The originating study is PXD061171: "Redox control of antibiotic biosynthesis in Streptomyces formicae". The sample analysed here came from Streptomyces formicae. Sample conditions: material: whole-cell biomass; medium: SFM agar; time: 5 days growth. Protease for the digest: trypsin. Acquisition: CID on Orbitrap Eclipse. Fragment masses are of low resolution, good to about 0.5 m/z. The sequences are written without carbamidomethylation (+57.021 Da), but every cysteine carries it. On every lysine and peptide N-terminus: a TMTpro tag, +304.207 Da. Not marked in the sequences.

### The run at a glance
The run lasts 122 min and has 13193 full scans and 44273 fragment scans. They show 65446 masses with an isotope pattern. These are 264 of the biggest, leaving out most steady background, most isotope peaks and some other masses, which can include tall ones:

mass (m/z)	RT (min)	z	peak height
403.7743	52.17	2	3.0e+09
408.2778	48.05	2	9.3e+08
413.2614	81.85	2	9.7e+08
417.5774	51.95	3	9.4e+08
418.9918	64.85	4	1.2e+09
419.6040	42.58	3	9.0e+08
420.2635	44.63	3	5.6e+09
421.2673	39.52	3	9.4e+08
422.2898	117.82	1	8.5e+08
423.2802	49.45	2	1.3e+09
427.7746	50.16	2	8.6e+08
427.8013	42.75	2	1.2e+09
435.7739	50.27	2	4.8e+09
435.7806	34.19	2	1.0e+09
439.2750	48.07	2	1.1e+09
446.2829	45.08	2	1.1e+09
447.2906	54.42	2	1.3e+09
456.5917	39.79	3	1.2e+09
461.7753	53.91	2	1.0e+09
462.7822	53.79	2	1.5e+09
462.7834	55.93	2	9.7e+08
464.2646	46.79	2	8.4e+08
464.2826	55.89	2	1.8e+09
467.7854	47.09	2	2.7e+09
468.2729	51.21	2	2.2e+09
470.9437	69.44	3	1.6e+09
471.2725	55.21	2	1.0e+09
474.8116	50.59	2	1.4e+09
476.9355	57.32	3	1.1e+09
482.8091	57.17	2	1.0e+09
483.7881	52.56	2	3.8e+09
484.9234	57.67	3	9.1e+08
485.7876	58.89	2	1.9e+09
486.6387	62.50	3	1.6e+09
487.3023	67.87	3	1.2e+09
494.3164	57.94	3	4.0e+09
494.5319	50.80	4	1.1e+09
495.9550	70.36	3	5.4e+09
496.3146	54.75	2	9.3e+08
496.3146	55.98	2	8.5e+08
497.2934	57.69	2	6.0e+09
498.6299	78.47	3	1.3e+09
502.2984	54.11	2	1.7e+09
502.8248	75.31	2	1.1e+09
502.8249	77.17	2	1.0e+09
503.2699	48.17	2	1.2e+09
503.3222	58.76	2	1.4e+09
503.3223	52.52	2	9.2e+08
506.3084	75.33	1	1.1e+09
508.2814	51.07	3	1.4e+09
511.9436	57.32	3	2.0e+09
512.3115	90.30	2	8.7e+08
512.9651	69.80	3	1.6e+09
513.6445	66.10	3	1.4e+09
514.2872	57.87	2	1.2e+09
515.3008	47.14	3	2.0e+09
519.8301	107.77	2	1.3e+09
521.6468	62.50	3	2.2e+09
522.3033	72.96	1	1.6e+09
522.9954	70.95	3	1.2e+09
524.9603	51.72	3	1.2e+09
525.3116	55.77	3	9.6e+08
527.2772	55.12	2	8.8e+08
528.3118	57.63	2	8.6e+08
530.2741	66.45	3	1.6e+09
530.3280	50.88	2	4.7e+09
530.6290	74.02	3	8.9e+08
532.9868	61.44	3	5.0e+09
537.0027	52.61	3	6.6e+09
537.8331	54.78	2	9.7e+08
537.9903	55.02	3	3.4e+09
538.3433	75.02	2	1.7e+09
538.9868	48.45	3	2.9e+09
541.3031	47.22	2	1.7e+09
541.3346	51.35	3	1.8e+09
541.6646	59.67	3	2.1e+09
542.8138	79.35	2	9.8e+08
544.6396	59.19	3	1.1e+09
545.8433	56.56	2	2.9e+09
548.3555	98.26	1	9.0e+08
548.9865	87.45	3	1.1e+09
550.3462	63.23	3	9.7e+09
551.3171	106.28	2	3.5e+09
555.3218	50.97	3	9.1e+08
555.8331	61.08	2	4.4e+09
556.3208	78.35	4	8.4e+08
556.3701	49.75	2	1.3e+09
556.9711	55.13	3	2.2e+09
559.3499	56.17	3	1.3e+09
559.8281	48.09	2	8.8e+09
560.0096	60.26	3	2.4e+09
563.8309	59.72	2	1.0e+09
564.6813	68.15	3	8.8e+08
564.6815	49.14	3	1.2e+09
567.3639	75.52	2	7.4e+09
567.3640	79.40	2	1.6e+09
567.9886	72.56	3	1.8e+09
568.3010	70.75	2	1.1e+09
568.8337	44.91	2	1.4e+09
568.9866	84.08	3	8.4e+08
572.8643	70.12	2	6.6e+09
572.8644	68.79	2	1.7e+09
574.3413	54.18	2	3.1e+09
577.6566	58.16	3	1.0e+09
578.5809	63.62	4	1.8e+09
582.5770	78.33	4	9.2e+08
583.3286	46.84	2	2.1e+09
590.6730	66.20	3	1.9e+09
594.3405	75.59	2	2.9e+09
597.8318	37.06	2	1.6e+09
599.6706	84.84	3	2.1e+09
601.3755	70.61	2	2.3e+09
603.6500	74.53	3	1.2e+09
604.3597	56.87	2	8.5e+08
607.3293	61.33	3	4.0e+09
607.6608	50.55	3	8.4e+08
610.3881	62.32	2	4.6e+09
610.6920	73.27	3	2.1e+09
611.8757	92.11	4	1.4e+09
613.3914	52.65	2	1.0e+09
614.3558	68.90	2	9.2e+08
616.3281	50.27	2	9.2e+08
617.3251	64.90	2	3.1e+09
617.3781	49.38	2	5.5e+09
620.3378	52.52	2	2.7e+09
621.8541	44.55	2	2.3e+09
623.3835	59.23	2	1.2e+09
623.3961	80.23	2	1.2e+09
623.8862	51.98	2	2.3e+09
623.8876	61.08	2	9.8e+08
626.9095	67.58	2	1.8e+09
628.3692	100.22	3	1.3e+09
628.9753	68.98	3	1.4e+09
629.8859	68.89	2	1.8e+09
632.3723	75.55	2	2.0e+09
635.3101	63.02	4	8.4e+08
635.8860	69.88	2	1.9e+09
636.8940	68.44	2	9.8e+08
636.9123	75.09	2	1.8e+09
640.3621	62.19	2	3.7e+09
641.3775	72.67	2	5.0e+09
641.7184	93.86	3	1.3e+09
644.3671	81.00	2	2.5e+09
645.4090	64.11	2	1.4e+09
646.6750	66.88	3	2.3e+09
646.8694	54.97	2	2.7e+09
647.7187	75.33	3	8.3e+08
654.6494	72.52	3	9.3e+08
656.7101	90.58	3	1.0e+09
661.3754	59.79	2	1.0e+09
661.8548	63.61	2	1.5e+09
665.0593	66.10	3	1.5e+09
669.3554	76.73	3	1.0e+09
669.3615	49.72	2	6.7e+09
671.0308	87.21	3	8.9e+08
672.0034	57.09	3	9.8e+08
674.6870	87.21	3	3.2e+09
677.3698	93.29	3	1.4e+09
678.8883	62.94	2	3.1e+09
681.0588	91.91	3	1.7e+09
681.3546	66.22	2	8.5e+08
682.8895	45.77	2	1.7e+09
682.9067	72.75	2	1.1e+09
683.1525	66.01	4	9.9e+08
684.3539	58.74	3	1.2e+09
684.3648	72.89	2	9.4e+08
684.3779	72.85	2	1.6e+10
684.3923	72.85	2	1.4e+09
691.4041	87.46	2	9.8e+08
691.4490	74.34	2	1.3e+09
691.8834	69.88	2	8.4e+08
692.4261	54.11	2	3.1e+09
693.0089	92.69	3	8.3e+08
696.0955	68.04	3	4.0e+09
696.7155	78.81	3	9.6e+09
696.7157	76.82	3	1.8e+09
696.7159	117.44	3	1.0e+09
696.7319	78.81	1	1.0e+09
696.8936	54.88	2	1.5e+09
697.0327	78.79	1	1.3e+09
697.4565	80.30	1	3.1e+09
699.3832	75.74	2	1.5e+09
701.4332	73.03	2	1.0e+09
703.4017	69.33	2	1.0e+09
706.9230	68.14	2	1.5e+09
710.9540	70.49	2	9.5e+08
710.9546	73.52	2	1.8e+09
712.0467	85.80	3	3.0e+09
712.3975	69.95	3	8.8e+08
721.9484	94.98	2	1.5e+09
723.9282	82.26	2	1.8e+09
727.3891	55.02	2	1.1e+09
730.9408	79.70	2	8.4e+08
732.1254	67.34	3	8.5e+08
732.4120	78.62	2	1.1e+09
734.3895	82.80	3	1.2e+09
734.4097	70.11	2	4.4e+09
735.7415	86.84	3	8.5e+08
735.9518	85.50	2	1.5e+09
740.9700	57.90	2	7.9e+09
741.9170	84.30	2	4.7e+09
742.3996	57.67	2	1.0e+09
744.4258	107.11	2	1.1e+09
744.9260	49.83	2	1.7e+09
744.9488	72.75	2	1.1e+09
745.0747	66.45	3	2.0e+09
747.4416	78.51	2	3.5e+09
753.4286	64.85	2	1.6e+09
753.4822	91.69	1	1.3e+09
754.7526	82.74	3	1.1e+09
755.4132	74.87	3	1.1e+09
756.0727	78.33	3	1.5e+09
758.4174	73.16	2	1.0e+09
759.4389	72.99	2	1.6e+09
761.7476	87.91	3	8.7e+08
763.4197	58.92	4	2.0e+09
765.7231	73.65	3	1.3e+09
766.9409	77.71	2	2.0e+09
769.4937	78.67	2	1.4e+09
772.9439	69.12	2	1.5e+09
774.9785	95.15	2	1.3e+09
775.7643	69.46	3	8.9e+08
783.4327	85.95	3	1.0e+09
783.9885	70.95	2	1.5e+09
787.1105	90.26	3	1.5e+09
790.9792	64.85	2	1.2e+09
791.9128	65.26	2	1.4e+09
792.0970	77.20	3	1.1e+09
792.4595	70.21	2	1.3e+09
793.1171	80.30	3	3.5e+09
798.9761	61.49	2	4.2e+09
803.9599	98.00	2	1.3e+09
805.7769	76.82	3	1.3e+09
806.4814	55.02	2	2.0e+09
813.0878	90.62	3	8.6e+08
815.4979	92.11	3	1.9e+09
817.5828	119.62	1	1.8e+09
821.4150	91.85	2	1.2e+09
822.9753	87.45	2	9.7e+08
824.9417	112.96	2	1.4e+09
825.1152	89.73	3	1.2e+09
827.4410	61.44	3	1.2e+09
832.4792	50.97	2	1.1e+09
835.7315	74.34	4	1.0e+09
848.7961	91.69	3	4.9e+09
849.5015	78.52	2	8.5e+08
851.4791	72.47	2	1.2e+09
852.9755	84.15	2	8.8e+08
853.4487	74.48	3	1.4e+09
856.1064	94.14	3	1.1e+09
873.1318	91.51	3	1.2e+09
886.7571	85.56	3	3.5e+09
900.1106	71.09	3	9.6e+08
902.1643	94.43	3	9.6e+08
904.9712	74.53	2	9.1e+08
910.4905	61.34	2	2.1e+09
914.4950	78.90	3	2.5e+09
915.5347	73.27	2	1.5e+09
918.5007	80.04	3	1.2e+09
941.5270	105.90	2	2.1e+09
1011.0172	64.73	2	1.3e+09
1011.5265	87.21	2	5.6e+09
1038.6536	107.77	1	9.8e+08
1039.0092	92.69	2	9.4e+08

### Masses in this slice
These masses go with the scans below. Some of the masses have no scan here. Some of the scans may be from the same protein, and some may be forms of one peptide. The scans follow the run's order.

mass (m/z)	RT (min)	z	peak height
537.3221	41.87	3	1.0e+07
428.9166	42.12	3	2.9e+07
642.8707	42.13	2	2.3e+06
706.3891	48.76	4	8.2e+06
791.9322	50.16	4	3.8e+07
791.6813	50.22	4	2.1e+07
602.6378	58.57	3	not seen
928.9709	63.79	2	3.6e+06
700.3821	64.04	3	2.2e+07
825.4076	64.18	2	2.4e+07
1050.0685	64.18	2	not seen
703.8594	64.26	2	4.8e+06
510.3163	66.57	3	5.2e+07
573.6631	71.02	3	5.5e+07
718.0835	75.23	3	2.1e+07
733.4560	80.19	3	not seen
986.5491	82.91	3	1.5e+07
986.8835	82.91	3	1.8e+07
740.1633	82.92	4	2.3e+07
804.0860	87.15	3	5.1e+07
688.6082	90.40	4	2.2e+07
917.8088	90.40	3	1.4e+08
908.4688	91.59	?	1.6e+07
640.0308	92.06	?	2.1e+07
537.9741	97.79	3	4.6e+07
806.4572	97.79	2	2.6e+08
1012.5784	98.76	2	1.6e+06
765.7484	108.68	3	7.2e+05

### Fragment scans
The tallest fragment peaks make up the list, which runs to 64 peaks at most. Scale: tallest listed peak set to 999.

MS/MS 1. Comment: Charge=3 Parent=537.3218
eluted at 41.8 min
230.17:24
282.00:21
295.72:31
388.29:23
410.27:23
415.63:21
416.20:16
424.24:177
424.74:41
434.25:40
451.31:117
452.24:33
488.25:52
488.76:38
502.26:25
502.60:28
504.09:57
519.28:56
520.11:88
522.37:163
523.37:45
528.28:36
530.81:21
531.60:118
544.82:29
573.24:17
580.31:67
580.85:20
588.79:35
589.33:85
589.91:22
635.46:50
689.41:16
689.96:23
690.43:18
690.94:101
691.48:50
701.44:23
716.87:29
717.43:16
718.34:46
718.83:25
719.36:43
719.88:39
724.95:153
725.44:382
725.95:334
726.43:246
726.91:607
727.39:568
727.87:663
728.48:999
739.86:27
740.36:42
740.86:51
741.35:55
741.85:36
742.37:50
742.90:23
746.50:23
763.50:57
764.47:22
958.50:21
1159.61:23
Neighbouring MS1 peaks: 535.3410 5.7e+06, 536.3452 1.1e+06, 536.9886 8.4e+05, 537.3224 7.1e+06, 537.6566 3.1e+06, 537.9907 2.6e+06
Call: ERQEQLAK
ID confidence: 0.90
From: Thymidylate kinase (tmk, A0A291QD58)
Peaks accounted for: 424.24 b4++, 522.37 y2, 531.60 prec-H2O+++, 451.31 y1, 589.33 y7++, 763.50 y4, 488.25 b5++, 635.46 y3, 718.34 b3, 523.37 y2 isotope, 434.25 b1, 452.24 y1 isotope, 544.82 b6++, 1159.61 b7, 701.44 b3-NH3, 764.47 y4 isotope, 690.43 a3

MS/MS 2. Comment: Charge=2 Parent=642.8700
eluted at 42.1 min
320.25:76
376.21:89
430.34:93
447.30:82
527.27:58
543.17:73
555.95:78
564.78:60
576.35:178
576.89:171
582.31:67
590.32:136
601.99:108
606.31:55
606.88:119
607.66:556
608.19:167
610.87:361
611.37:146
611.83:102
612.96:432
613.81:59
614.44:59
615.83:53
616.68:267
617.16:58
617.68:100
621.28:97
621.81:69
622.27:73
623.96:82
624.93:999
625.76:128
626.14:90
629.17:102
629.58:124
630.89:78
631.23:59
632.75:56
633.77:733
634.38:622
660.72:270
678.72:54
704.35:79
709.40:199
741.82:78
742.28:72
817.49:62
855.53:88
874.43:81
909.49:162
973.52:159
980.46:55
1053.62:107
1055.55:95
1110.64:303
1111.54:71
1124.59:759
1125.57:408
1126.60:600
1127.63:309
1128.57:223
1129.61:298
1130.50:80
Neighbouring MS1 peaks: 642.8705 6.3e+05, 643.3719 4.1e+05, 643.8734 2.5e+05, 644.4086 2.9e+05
Call: AAEQLGVHR
ID confidence: 0.99
From: ABC transporter permease (KY5_7460, A0A291QLN6)
Peaks accounted for: 633.77 prec-H2O++, 1110.64 b8, 709.40 y6, 576.35 b3, 909.49 y8, 973.52 b7, 376.21 b1, 447.30 b2, 874.43 b6, 704.35 b4, 1111.54 b8 isotope, 817.49 b5

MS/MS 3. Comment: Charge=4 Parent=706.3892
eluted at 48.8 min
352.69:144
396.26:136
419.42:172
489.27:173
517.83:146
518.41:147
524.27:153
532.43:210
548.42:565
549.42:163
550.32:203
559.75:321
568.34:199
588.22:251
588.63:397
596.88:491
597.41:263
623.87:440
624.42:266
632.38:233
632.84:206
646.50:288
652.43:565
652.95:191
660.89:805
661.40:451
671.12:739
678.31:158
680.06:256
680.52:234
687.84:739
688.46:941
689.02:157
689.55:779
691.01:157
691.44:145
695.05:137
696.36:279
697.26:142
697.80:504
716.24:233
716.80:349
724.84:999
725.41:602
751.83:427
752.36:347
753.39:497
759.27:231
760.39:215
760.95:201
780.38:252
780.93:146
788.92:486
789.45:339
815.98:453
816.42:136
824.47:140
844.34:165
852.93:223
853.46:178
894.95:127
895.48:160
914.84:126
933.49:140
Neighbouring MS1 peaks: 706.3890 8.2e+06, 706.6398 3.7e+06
Call: SASAGVGVGGAGAGAGAGAGTGSVSRPK
ID confidence: 0.99
From: Thymidylate kinase (tmk, A0A291QD58)
Peaks accounted for: 687.84 b15++, 548.42 y2, 652.43 b14++, 788.92 y15++, 815.98 b19++, 751.83 b17++, 716.80 b16++, 852.93 y17++, 550.32 b3, 549.42 y2 isotope, 678.31 b5, 824.47 y16++, 933.49 b8, 894.95 b21++

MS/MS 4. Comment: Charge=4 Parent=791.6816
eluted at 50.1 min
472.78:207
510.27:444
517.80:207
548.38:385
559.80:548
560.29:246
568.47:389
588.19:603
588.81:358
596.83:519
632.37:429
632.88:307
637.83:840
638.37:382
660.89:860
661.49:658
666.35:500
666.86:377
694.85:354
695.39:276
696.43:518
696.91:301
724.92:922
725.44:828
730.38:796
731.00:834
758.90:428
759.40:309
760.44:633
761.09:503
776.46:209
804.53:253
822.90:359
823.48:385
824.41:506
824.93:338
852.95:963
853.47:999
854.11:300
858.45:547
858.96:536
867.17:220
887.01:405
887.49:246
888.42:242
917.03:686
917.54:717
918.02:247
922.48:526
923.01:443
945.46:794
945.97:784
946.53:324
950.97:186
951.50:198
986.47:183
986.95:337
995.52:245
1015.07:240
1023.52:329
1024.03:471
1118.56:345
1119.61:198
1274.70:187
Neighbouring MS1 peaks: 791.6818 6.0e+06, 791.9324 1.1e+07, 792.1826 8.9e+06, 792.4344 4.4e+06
Compared with scan 3, the neutral mass is about 341.17 Da heavier. Shared peaks include scan 3's y2, y16++ and y17++. Moved by the same mass, divided by the ion's charge: that scan's b8 to 1274.70 (b12 here), b14++ to 822.90 (b18++ here), b15++ to 858.45 (b19++ here), b16++ to 887.01 (b20++ here), b17++ to 922.48 (b21++ here).
Call: AAQASASAGVGVGGAGAGAGAGAGTGSVSRPK
ID confidence: 0.99
From: Thymidylate kinase (tmk, A0A291QD58)
Peaks accounted for: 852.95 y17++, 945.97 y20++, 917.03 y19++, 858.45 b19++, 922.48 b21++, 824.41 y16++, 1024.03 y22++, 758.90 b16++, 887.01 b20++, 548.38 y2, 822.90 b18++, 1118.56 b10, 804.53 b6, 995.52 y21++, 776.46 a6, 517.80 y7++, 1119.61 b10 isotope, 1274.70 b12, 950.97 b22++

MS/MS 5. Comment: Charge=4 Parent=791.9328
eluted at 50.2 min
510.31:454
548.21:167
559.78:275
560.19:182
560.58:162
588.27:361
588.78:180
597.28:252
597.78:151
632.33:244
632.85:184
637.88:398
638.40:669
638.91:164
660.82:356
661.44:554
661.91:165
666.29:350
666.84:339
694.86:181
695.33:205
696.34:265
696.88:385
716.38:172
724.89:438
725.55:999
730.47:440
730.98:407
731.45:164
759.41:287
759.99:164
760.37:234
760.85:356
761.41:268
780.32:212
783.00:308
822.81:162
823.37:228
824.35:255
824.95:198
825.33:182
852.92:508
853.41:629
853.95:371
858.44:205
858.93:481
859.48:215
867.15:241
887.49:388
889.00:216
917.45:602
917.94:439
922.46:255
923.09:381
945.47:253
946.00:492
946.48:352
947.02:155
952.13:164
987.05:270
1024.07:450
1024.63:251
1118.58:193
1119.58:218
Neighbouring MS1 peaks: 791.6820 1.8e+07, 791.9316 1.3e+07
Call: AAQASASAGVGVGGAGAGAGAGAGTGSVSRPK via the M+1 peak
ID confidence: 0.85
Competing matches: something else (0.15)
From: Thymidylate kinase (tmk, A0A291QD58)
Peaks accounted for: 853.41 y17++, 917.45 y19++, 946.00 y20++, 858.93 b19++, 824.35 y16++, 922.46 b21++, 1118.58 b10, 548.21 y2

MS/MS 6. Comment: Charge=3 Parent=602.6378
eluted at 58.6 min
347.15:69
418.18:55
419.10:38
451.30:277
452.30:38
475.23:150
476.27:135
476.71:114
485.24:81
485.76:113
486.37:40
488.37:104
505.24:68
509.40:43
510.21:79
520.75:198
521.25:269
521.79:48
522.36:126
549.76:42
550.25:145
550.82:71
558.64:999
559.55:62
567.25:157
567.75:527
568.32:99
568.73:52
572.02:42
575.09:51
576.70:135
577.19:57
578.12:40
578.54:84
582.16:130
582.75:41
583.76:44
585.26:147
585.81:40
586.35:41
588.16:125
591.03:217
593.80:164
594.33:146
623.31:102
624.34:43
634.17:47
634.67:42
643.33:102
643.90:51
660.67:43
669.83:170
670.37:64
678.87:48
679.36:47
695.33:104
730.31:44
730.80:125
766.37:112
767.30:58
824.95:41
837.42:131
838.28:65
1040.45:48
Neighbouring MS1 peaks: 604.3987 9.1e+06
Call: YIDSSVAYQGAGRD
ID confidence: 0.90
From: Thymidylate kinase (tmk, A0A291QD58)
Peaks accounted for: 521.25 b7++, 669.83 y13++, 475.23 y5, 585.26 y6-H2O, 837.42 y8, 730.80 b11++, 766.37 y7, 695.33 b10++, 347.15 y3, 838.28 y8 isotope, 767.30 y7 isotope, 418.18 y4, 1040.45 b7

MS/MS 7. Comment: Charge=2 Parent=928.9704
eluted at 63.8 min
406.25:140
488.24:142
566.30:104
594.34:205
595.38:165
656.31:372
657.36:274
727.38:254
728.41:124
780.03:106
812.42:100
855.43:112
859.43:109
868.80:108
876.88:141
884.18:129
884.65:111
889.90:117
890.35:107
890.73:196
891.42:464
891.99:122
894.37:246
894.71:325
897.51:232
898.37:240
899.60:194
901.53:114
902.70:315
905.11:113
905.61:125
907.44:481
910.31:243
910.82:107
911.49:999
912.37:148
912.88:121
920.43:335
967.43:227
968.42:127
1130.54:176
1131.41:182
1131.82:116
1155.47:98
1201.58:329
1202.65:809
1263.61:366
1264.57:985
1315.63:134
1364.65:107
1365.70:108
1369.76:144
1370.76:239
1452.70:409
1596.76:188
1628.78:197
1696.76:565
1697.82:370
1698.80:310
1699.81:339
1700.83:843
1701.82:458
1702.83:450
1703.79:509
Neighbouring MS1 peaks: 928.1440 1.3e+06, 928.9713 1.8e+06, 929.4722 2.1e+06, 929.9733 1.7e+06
Call: TSTPFEYAPAPESR
ID confidence: 0.90
From: Aldehyde dehydrogenase (KY5_5045c, A0A291QF28)
Peaks accounted for: 656.31 y6, 1263.61 y11, 920.43 prec-H2O++, 1201.58 b8, 727.38 y7, 967.43 b6, 594.34 b3, 1130.54 b7, 1369.76 b10, 488.24 y4, 406.25 b1, 968.42 b6 isotope, 728.41 y7 isotope, 1365.70 y12 isotope, 890.35 y8, 1364.65 y12, 566.30 a3

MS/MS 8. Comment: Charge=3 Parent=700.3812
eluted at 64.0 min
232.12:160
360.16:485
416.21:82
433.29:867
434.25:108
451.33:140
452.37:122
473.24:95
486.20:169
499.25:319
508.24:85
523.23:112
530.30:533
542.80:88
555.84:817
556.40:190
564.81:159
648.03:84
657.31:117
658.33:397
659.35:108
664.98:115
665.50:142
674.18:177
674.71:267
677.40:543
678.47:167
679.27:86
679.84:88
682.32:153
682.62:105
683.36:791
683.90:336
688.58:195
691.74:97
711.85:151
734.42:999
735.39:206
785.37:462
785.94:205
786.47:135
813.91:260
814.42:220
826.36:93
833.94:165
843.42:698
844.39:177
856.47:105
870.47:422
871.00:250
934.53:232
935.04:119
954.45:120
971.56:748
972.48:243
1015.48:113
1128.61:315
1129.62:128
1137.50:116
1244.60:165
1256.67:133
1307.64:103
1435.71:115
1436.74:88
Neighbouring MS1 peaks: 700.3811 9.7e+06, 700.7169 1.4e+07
Call: QPFGPPSIQGQQGIQGR
ID confidence: 0.99
From: Uncharacterized protein (KY5_1494, A0A291Q4H8)
Peaks accounted for: 734.42 b4, 433.29 b1, 555.84 b8-H2O++, 683.36 y13++, 971.56 y9, 843.42 y8, 677.40 b3, 530.30 y5 or b2, 360.16 y3, 785.37 y15++ or b12++, 870.47 b14++, 658.33 y6, 1128.61 b8, 813.91 b13++, 972.48 y9 isotope, 934.53 b15++, 735.39 b4 isotope, 844.39 y8 isotope, 486.20 y9++, 678.47 b3 isotope, 833.94 y16++, 232.12 y2, 564.81 b8++, 711.85 y14++, 1256.67 b9, 1129.62 b8 isotope, 657.31 b10++, 1015.48 b7, 434.25 b1 isotope, 473.24 y4, 826.36 y8-NH3, 542.80 y10++

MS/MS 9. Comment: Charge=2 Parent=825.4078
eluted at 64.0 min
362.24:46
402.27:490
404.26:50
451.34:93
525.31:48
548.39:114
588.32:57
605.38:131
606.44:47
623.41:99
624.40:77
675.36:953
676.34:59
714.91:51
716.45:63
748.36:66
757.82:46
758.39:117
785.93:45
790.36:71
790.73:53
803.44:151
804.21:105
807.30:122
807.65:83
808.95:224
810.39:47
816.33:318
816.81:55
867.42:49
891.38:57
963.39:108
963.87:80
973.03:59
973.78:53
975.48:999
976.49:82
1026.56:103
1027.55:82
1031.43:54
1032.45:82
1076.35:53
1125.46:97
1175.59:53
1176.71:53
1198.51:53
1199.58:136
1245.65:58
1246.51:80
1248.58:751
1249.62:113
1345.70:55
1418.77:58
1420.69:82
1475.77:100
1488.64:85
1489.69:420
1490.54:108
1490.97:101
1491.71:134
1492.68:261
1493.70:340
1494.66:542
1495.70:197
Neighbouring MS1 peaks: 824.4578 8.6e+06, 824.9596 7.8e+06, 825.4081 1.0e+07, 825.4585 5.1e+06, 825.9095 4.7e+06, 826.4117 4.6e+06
Call: GYSFTDGTDGLGR
ID confidence: 0.99
From: Deferrochelatase (KY5_2274, A0A291Q6R2)
Peaks accounted for: 975.48 b6, 675.36 y7, 1248.58 b9, 402.27 y4, 816.33 prec-H2O++, 1249.62 b9 isotope, 1475.77 b12, 1125.46 y11, 1032.45 b7, 976.49 b6 isotope, 790.36 y8, 676.34 y7 isotope, 1418.77 b11, 891.38 y9, 525.31 b2, 362.24 b1

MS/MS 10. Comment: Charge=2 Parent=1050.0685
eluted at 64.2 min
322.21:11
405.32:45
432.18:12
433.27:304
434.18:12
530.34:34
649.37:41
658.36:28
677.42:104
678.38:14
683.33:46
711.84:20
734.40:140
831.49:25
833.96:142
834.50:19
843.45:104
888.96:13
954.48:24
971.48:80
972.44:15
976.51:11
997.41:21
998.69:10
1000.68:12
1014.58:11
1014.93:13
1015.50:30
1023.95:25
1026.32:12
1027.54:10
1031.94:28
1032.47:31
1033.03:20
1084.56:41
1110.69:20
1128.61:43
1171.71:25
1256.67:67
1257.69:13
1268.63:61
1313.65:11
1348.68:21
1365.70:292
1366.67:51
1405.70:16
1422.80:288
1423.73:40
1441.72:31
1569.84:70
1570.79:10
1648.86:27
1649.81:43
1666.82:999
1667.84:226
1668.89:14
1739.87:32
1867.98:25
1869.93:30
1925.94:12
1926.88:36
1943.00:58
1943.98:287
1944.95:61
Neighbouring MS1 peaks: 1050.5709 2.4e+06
Same neutral mass as scan 8, in a different charge state and at about the same time. Shared peaks include scan 8's b8, b9, y6, y8, y9, y13++, y14++ and y16++.
Call: QPFGPPSIQGQQGIQGR
ID confidence: 0.99
From: Uncharacterized protein (KY5_1494, A0A291Q4H8)
Peaks accounted for: 1666.82 y16, 433.27 b1, 1365.70 y13, 1422.80 y14, 1667.84 y16 isotope, 833.96 y16++, 734.40 b4, 843.45 y8, 677.42 b3, 971.48 y9, 1256.67 b9, 1268.63 y12, 1366.67 y13 isotope, 683.33 y13++, 405.32 a1, 1649.81 y16-NH3, 1128.61 b8, 649.37 a3, 1084.56 y10, 1739.87 b14, 1441.72 b11, 1015.50 b7, 658.36 y6, 1648.86 y16-H2O, 831.49 b5, 1171.71 y11, 1867.98 b15, 954.48 y9-NH3, 997.41 b7-H2O, 1348.68 y13-NH3, 1110.69 b8-H2O, 711.84 y14++, 972.44 y9 isotope, 678.38 b3 isotope, 1257.69 b9 isotope, 434.18 b1 isotope, 1313.65 b10

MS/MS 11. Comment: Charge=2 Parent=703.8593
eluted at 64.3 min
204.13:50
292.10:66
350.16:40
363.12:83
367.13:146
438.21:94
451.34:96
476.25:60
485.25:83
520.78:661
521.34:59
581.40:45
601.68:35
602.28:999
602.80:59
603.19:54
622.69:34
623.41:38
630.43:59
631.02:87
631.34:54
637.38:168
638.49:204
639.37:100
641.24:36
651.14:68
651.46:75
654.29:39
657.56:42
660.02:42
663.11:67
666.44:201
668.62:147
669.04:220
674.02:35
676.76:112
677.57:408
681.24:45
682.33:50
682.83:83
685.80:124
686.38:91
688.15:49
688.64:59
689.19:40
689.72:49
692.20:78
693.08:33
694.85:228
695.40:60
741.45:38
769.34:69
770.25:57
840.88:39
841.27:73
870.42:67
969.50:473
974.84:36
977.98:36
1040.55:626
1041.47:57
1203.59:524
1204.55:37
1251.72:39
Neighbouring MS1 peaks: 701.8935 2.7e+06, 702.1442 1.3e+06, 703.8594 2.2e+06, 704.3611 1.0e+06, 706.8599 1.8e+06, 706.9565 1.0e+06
Compared with scan 6, this peptide measures about 399.19 Da lighter. Recurring here: that scan's b7. Shifted by that mass: scan 6's y7 to 367.13 (y3 here), y8 to 438.21 (y4 here).
Call: YIDSSVAYQG
ID confidence: 0.99
From: Thymidylate kinase (tmk, A0A291QD58)
Peaks accounted for: 1040.55 b7, 1203.59 b8, 969.50 b6, 694.85 prec-H2O++, 367.13 y3, 438.21 y4, 870.42 b5, 1041.47 b7 isotope, 204.13 y2, 581.40 b2, 350.16 y3-NH3, 1204.55 b8 isotope

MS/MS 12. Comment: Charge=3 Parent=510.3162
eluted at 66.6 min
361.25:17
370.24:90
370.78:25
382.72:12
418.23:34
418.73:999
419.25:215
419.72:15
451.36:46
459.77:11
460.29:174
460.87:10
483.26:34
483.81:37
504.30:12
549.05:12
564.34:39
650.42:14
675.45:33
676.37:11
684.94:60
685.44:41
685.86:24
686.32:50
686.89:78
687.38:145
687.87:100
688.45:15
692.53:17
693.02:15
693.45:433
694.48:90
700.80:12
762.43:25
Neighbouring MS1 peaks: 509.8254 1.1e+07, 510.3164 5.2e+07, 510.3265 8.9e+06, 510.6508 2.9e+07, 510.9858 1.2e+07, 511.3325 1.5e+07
Call: RIFN[+0.9840]ELK
ID confidence: 0.98
From: Uncharacterized protein (KY5_6403c, A0A291QI82)
Peaks accounted for: 418.73 b4++, 693.45 y3, 694.48 y3 isotope, 451.36 y1, 564.34 y2, 483.26 b5++, 675.45 y3-H2O, 676.37 y3-H2O isotope

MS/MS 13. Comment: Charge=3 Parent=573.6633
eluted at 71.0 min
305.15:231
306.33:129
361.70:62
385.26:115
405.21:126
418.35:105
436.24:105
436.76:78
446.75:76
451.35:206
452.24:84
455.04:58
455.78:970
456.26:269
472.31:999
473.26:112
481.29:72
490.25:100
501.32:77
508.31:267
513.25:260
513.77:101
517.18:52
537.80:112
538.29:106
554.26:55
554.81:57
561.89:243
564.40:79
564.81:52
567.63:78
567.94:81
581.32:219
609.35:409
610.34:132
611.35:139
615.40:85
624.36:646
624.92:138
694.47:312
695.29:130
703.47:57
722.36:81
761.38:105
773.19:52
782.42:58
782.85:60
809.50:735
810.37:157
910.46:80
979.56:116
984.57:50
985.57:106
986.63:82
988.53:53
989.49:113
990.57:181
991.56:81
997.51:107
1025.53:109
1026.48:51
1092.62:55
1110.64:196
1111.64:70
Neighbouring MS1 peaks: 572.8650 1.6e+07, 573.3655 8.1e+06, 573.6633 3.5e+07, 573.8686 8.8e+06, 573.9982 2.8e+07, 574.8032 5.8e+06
Call: LYLN[+0.9840]TSIHPSIR
ID confidence: 0.70
Competing matches: something else (0.30)
From: Uncharacterized protein (KY5_6403c, A0A291QI82), if the peptide is right
Peaks accounted for: 472.31 y4, 455.78 y8++, 809.50 y7 or b4, 624.36 b8++, 609.35 y5, 694.47 b3, 513.25 y9++, 305.15 y5++, 581.32 b2, 1110.64 b7, 610.34 y5 isotope, 695.29 b3 isotope, 405.21 y7++, 979.56 b6-H2O, 473.26 y4 isotope, 1025.53 y9, 997.51 b6, 418.35 b1, 490.25 b6-H2O++, 615.40 b8-H2O++, 722.36 y6, 567.94 prec-H2O+++, 1111.64 b7 isotope, 361.70 y6++, 1092.62 b7-H2O, 773.19 b11++, 1026.48 y9 isotope

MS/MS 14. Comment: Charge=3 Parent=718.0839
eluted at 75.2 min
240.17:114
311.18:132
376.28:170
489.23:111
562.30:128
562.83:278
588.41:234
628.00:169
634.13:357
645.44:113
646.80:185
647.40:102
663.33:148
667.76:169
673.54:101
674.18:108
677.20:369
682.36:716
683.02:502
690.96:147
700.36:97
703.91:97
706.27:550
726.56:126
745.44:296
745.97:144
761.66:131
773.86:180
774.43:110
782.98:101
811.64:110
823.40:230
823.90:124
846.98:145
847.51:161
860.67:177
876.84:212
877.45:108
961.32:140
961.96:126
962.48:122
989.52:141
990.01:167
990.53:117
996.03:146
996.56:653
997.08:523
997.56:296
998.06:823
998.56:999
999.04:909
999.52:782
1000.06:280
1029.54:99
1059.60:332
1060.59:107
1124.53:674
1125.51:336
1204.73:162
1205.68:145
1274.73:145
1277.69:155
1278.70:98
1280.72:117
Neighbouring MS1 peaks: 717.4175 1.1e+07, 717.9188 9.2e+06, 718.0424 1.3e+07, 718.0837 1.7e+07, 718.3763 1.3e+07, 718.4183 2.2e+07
Call: QKEESGLALGAWVR
ID confidence: 0.90
From: Uncharacterized protein (KY5_6196, A0A291QIB1)
Peaks accounted for: 588.41 y5, 860.67 y13++, 990.01 b13++, 690.96 b7++, 846.98 b11++, 562.30 b4++, 726.56 b8++, 811.64 b10++, 782.98 b9++, 1029.54 y10

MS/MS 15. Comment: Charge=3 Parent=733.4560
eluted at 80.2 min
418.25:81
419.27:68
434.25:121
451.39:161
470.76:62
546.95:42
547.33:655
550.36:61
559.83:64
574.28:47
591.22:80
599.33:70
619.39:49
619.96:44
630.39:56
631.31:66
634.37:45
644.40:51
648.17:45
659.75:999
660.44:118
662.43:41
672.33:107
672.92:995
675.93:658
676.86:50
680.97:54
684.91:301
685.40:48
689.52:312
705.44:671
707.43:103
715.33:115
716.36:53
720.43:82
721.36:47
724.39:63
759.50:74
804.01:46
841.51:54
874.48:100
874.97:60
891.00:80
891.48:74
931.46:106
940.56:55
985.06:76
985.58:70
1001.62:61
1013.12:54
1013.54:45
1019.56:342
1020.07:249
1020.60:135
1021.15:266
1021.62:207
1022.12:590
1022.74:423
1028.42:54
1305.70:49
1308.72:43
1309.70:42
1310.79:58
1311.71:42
Call: LVLELEQEGKK
ID confidence: 0.90
From: Uncharacterized protein (KY5_6403c, A0A291QI82)
Peaks accounted for: 451.39 y1, 434.25 y1-NH3, 874.48 b10++, 720.43 y7++, 418.25 b1, 891.00 y10++, 759.50 b4, 599.33 y5++, 1001.62 b6, 630.39 b3, 940.56 y3, 841.51 y9++

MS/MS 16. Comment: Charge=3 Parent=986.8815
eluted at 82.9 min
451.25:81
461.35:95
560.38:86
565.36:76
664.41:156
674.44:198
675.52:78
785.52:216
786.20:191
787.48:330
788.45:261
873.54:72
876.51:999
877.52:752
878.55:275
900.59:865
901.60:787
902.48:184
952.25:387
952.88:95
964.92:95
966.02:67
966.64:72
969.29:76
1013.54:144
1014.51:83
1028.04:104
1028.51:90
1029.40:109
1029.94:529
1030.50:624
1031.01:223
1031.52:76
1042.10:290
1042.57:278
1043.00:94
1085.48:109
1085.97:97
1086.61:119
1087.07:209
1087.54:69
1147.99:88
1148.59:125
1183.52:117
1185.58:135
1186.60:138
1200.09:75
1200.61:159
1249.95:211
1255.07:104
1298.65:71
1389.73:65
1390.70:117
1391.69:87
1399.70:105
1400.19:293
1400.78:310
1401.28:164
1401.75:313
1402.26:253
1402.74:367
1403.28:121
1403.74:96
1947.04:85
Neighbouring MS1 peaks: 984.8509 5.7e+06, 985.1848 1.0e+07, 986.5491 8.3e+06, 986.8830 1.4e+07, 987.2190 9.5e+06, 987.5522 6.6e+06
Call: none found

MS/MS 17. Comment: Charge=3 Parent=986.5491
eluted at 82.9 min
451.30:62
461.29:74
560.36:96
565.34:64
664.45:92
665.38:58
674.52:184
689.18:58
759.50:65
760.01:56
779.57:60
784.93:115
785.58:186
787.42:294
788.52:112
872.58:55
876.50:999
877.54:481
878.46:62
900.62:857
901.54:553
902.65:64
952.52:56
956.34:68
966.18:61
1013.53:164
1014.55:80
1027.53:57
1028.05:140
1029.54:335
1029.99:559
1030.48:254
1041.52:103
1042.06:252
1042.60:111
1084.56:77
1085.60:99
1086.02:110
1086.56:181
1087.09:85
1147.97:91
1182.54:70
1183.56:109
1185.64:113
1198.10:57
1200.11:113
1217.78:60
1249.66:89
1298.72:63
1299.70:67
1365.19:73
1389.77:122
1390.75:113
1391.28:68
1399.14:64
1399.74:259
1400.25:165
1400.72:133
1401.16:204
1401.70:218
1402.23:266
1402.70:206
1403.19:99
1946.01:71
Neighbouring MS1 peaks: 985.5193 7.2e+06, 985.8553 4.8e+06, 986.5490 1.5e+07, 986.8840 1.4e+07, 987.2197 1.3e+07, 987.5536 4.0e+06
Call: GVVNILPGYGDAGAALTAHPDVNK
ID confidence: 0.99
From: Aldehyde dehydrogenase (KY5_5045c, A0A291QF28)
Peaks accounted for: 876.50 y5, 900.62 b6, 1029.99 y18++, 901.54 b6 isotope, 877.54 y5 isotope, 787.42 b5, 1042.06 b19++, 674.52 b4, 1086.56 y19++, 1013.53 y6, 1389.77 b11, 784.93 y13++, 1185.64 y8, 1390.75 b11 isotope, 1200.11 y21++, 788.52 b5 isotope, 560.36 b3, 664.45 y3, 1147.97 b21++, 1249.66 y22++, 1014.55 y6 isotope, 1084.56 y7, 461.29 b2, 565.34 y2, 451.30 y1, 779.57 y4, 1217.78 b9, 952.52 y16++, 872.58 a6

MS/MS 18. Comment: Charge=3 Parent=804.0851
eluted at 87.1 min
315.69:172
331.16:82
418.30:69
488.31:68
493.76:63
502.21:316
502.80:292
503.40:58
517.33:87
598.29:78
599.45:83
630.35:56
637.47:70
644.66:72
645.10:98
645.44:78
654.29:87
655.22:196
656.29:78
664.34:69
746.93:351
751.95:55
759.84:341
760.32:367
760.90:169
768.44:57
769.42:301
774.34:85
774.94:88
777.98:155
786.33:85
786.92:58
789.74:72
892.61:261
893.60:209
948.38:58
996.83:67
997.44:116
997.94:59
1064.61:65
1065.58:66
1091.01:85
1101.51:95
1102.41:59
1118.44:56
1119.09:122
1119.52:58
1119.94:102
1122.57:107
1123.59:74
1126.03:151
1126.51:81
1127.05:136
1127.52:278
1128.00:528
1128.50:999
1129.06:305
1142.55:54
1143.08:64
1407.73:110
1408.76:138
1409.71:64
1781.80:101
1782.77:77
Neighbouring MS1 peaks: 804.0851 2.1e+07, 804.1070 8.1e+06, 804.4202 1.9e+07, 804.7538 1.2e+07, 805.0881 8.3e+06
Call: IVFLDTELGDEEDVAERR
ID confidence: 0.99
From: Uncharacterized protein (KY5_6403c, A0A291QI82)
Peaks accounted for: 760.32 y13++, 502.21 y8++, 892.61 b5, 315.69 y5++, 997.44 y17++, 1407.73 b10, 1122.57 b7, 645.10 y11++, 1101.51 y9-NH3, 517.33 b2, 331.16 y2, 1123.59 b7 isotope, 418.30 b1, 664.34 b3, 1102.41 y9-NH3 isotope, 1118.44 y9, 630.35 y5

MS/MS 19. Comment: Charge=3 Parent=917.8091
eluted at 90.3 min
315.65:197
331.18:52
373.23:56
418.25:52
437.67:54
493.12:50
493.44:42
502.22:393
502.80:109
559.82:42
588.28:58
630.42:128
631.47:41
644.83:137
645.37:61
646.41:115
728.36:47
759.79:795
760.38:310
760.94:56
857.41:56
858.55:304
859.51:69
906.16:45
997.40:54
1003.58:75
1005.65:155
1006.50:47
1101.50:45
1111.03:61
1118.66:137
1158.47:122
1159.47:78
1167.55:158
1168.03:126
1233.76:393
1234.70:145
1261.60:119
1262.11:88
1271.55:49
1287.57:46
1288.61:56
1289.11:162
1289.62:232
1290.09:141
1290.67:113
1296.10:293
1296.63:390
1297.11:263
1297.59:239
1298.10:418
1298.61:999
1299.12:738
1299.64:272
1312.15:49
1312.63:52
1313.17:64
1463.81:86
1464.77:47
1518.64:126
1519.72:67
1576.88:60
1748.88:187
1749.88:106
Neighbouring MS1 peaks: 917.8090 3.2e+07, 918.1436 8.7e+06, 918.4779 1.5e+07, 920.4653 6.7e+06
Compared with scan 18, the neutral mass is about 341.17 Da heavier. Shared peaks include that scan's b1, y2, y5, y5++, y8++, y11++ and y17++. Shifted by that mass: that scan's b2 to 858.55 (b5 here), b3 to 1005.65 (b6 here), b5 to 1233.76 (b8 here), b7 to 1463.81 (b10 here), b10 to 1748.88 (b13 here).
Call: INNIVFLDTELGDEEDVAERR
ID confidence: 0.99
From: Uncharacterized protein (KY5_6403c, A0A291QI82)
Peaks accounted for: 759.79 y13++, 1233.76 b8, 502.22 y8++, 858.55 b5, 1289.62 b20++, 315.65 y5++, 1748.88 b13, 1167.55 y20++, 1005.65 b6, 1234.70 b8 isotope, 1118.66 b7 or y9, 644.83 y11++, 630.42 y5, 1518.64 y13, 1158.47 y10-NH3 or y20-H2O++, 646.41 b3, 1749.88 b13 isotope, 1463.81 b10, 1003.58 y8, 859.51 b5 isotope, 1519.72 y13 isotope, 1576.88 b11, 588.28 y10++, 1288.61 y11, 373.23 y6++, 857.41 y7-NH3, 997.40 y17++, 437.67 y7++, 331.18 y2, 418.25 b1, 1271.55 y11-NH3, 1464.77 b10 isotope, 1006.50 b6 isotope, 728.36 y6-NH3, 631.47 y5 isotope

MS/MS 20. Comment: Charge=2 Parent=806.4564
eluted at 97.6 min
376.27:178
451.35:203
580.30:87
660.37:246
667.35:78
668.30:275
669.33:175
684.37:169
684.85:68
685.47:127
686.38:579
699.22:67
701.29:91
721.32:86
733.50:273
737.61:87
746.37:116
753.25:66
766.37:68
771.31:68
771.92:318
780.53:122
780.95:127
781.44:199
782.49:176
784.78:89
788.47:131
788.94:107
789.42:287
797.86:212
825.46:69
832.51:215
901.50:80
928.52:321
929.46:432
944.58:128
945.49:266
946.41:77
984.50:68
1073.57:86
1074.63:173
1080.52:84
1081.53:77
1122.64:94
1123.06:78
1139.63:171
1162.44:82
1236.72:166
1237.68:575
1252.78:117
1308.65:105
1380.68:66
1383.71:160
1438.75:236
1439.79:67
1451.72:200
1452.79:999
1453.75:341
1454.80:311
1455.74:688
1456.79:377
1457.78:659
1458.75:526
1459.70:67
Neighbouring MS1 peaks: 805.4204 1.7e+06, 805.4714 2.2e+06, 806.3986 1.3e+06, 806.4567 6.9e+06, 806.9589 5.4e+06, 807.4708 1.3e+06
Call: AYELFPILGER
ID confidence: 0.90
From: Branched-chain amino acid transport ATP-binding protein LivF (KY5_1968, A0A291Q651)
Peaks accounted for: 928.52 b5, 668.30 b3, 781.44 b4, 376.27 b1, 684.37 y6, 1236.72 y10, 944.58 y8, 1308.65 b9, 1073.57 y9, 667.35 y6-NH3

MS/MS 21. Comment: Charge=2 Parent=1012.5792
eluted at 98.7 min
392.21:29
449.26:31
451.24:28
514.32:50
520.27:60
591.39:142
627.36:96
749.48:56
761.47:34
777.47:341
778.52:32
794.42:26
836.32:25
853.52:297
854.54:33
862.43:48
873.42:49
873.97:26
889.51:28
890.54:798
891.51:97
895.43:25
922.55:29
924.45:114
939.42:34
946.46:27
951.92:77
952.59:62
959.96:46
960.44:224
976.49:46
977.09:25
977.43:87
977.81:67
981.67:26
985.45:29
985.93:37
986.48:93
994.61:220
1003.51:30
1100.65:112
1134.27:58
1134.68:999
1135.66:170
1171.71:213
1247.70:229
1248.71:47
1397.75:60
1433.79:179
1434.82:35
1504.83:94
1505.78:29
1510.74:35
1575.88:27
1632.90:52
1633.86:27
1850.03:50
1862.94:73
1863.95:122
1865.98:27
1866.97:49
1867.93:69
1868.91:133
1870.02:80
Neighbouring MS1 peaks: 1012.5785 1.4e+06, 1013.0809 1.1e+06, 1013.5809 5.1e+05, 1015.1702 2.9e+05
Call: SGAAWLPIAPELPLER
ID confidence: 0.99
From: Siderophore biosynthesis non-ribosomal peptide synthetase modules, Bacillibactin synthetase component F (KY5_0657c, A0A291Q2F5)
Peaks accounted for: 1134.68 y10, 890.54 b6, 777.47 b5, 853.52 y7, 1247.70 y11, 1171.71 b9, 1433.79 y12, 1135.66 y10 isotope, 591.39 b4, 924.45 y8, 1100.65 b8, 891.51 b6 isotope, 627.36 y5, 1504.83 y13, 1397.75 b11, 520.27 b3, 749.48 a5, 1632.90 y15, 514.32 y4, 1850.03 b15, 1248.71 y11 isotope, 1434.82 y12 isotope, 1510.74 b12, 854.54 y7 isotope, 778.52 b5 isotope, 449.26 b2, 1003.51 prec-H2O++, 1505.78 y13 isotope, 392.21 b1, 1633.86 y15 isotope, 1575.88 y14

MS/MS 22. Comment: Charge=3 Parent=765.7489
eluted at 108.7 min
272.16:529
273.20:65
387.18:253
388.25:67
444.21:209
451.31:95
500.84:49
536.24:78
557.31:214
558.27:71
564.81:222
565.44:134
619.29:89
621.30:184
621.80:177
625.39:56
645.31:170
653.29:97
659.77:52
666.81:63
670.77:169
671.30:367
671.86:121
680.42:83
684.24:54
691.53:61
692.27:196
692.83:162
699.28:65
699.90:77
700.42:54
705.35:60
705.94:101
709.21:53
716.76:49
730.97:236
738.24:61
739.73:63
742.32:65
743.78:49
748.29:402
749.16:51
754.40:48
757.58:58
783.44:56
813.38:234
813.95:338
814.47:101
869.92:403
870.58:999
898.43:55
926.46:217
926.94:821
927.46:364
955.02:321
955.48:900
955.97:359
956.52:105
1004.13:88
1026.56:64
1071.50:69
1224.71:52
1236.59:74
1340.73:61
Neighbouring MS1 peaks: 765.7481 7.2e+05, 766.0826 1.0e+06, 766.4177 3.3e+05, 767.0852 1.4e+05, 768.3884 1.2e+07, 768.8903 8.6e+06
Call: DFAYGAAAGLVGDLLLGDPR
ID confidence: 0.99
From: Cobalamin biosynthesis protein CobD (cobD, A0A291Q5M1)
Peaks accounted for: 955.48 y9, 926.94 b16++, 272.16 y2, 869.92 b15++, 748.29 y16++, 671.30 b11++, 955.02 b17++, 387.18 y3, 813.38 b14++, 564.81 b9++, 557.31 y5, 444.21 y4, 621.30 b10++, 653.29 y6-NH3, 558.27 y5 isotope, 1071.50 b8, 388.25 y3 isotope, 699.28 b12++, 1340.73 b11, 783.44 y7, 898.43 y8, 1224.71 y12

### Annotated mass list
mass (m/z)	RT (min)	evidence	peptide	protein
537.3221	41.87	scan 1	ERQEQLAK	tmk
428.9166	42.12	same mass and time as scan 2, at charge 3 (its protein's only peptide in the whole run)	AAEQLGVHR	ABC transporter permease (A0A291QLN6) (rests on one peptide)
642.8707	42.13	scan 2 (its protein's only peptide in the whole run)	AAEQLGVHR	ABC transporter permease (A0A291QLN6) (rests on one peptide)
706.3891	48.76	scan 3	SASAGVGVGGAGAGAGAGAGTGSVSRPK	tmk
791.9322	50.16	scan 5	AAQASASAGVGVGGAGAGAGAGAGTGSVSRPK via the M+1 peak	tmk
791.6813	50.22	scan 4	AAQASASAGVGVGGAGAGAGAGAGTGSVSRPK	tmk
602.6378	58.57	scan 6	YIDSSVAYQGAGRD	tmk
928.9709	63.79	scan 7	TSTPFEYAPAPESR	Aldehyde dehydrogenase (A0A291QF28)
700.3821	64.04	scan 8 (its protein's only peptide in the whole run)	QPFGPPSIQGQQGIQGR	Uncharacterized protein (A0A291Q4H8) (rests on one peptide)
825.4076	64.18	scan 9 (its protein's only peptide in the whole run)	GYSFTDGTDGLGR	Deferrochelatase (A0A291Q6R2) (rests on one peptide)
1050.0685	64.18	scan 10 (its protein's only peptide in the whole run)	QPFGPPSIQGQQGIQGR	Uncharacterized protein (A0A291Q4H8) (rests on one peptide)
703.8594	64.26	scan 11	YIDSSVAYQG	tmk
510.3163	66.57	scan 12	RIFN[+0.9840]ELK	Uncharacterized protein (A0A291QI82)
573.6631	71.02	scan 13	LYLN[+0.9840]TSIHPSIR (uncertain)	Uncharacterized protein (A0A291QI82), if the peptide is right
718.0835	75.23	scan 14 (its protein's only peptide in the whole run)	QKEESGLALGAWVR	Uncharacterized protein (A0A291QIB1) (rests on one peptide)
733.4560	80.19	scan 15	LVLELEQEGKK	Uncharacterized protein (A0A291QI82)
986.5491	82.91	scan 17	GVVNILPGYGDAGAALTAHPDVNK	Aldehyde dehydrogenase (A0A291QF28)
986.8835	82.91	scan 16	no label	-
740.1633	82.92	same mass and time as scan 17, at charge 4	GVVNILPGYGDAGAALTAHPDVNK	Aldehyde dehydrogenase (A0A291QF28)
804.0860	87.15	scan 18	IVFLDTELGDEEDVAERR	Uncharacterized protein (A0A291QI82)
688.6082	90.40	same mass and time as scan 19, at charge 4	INNIVFLDTELGDEEDVAERR	Uncharacterized protein (A0A291QI82)
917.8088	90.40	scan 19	INNIVFLDTELGDEEDVAERR	Uncharacterized protein (A0A291QI82)
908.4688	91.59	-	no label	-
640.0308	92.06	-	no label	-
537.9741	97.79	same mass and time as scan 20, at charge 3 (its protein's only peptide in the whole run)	AYELFPILGER	Branched-chain amino acid transport ATP-binding protein LivF (A0A291Q651) (rests on one peptide)
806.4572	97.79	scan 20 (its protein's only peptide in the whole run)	AYELFPILGER	Branched-chain amino acid transport ATP-binding protein LivF (A0A291Q651) (rests on one peptide)
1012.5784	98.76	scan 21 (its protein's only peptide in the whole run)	SGAAWLPIAPELPLER	Siderophore biosynthesis non-ribosomal peptide synthetase modules, Bacillibactin synthetase component F (A0A291Q2F5) (rests on one peptide)
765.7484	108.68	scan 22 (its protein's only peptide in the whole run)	DFAYGAAAGLVGDLLLGDPR	cobD (rests on one peptide)

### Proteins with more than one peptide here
- Scans 1, 3, 4, 5, 6 and 11: 5 peptides of Thymidylate kinase (tmk, A0A291QD58). These scans cover residues 603-616, 750-757 and 871-902 of its 1074 residues.
- Scans 7 and 17: 2 peptides of Aldehyde dehydrogenase (KY5_5045c, A0A291QF28). These scans cover residues 2-15 and 209-232 of its 479 residues.
- Scans 12, 15, 18 and 19: 4 peptides of Uncharacterized protein (KY5_6403c, A0A291QI82). These scans cover residues 93-119 and 155-165 of its 183 residues. Scan 13 may belong here too.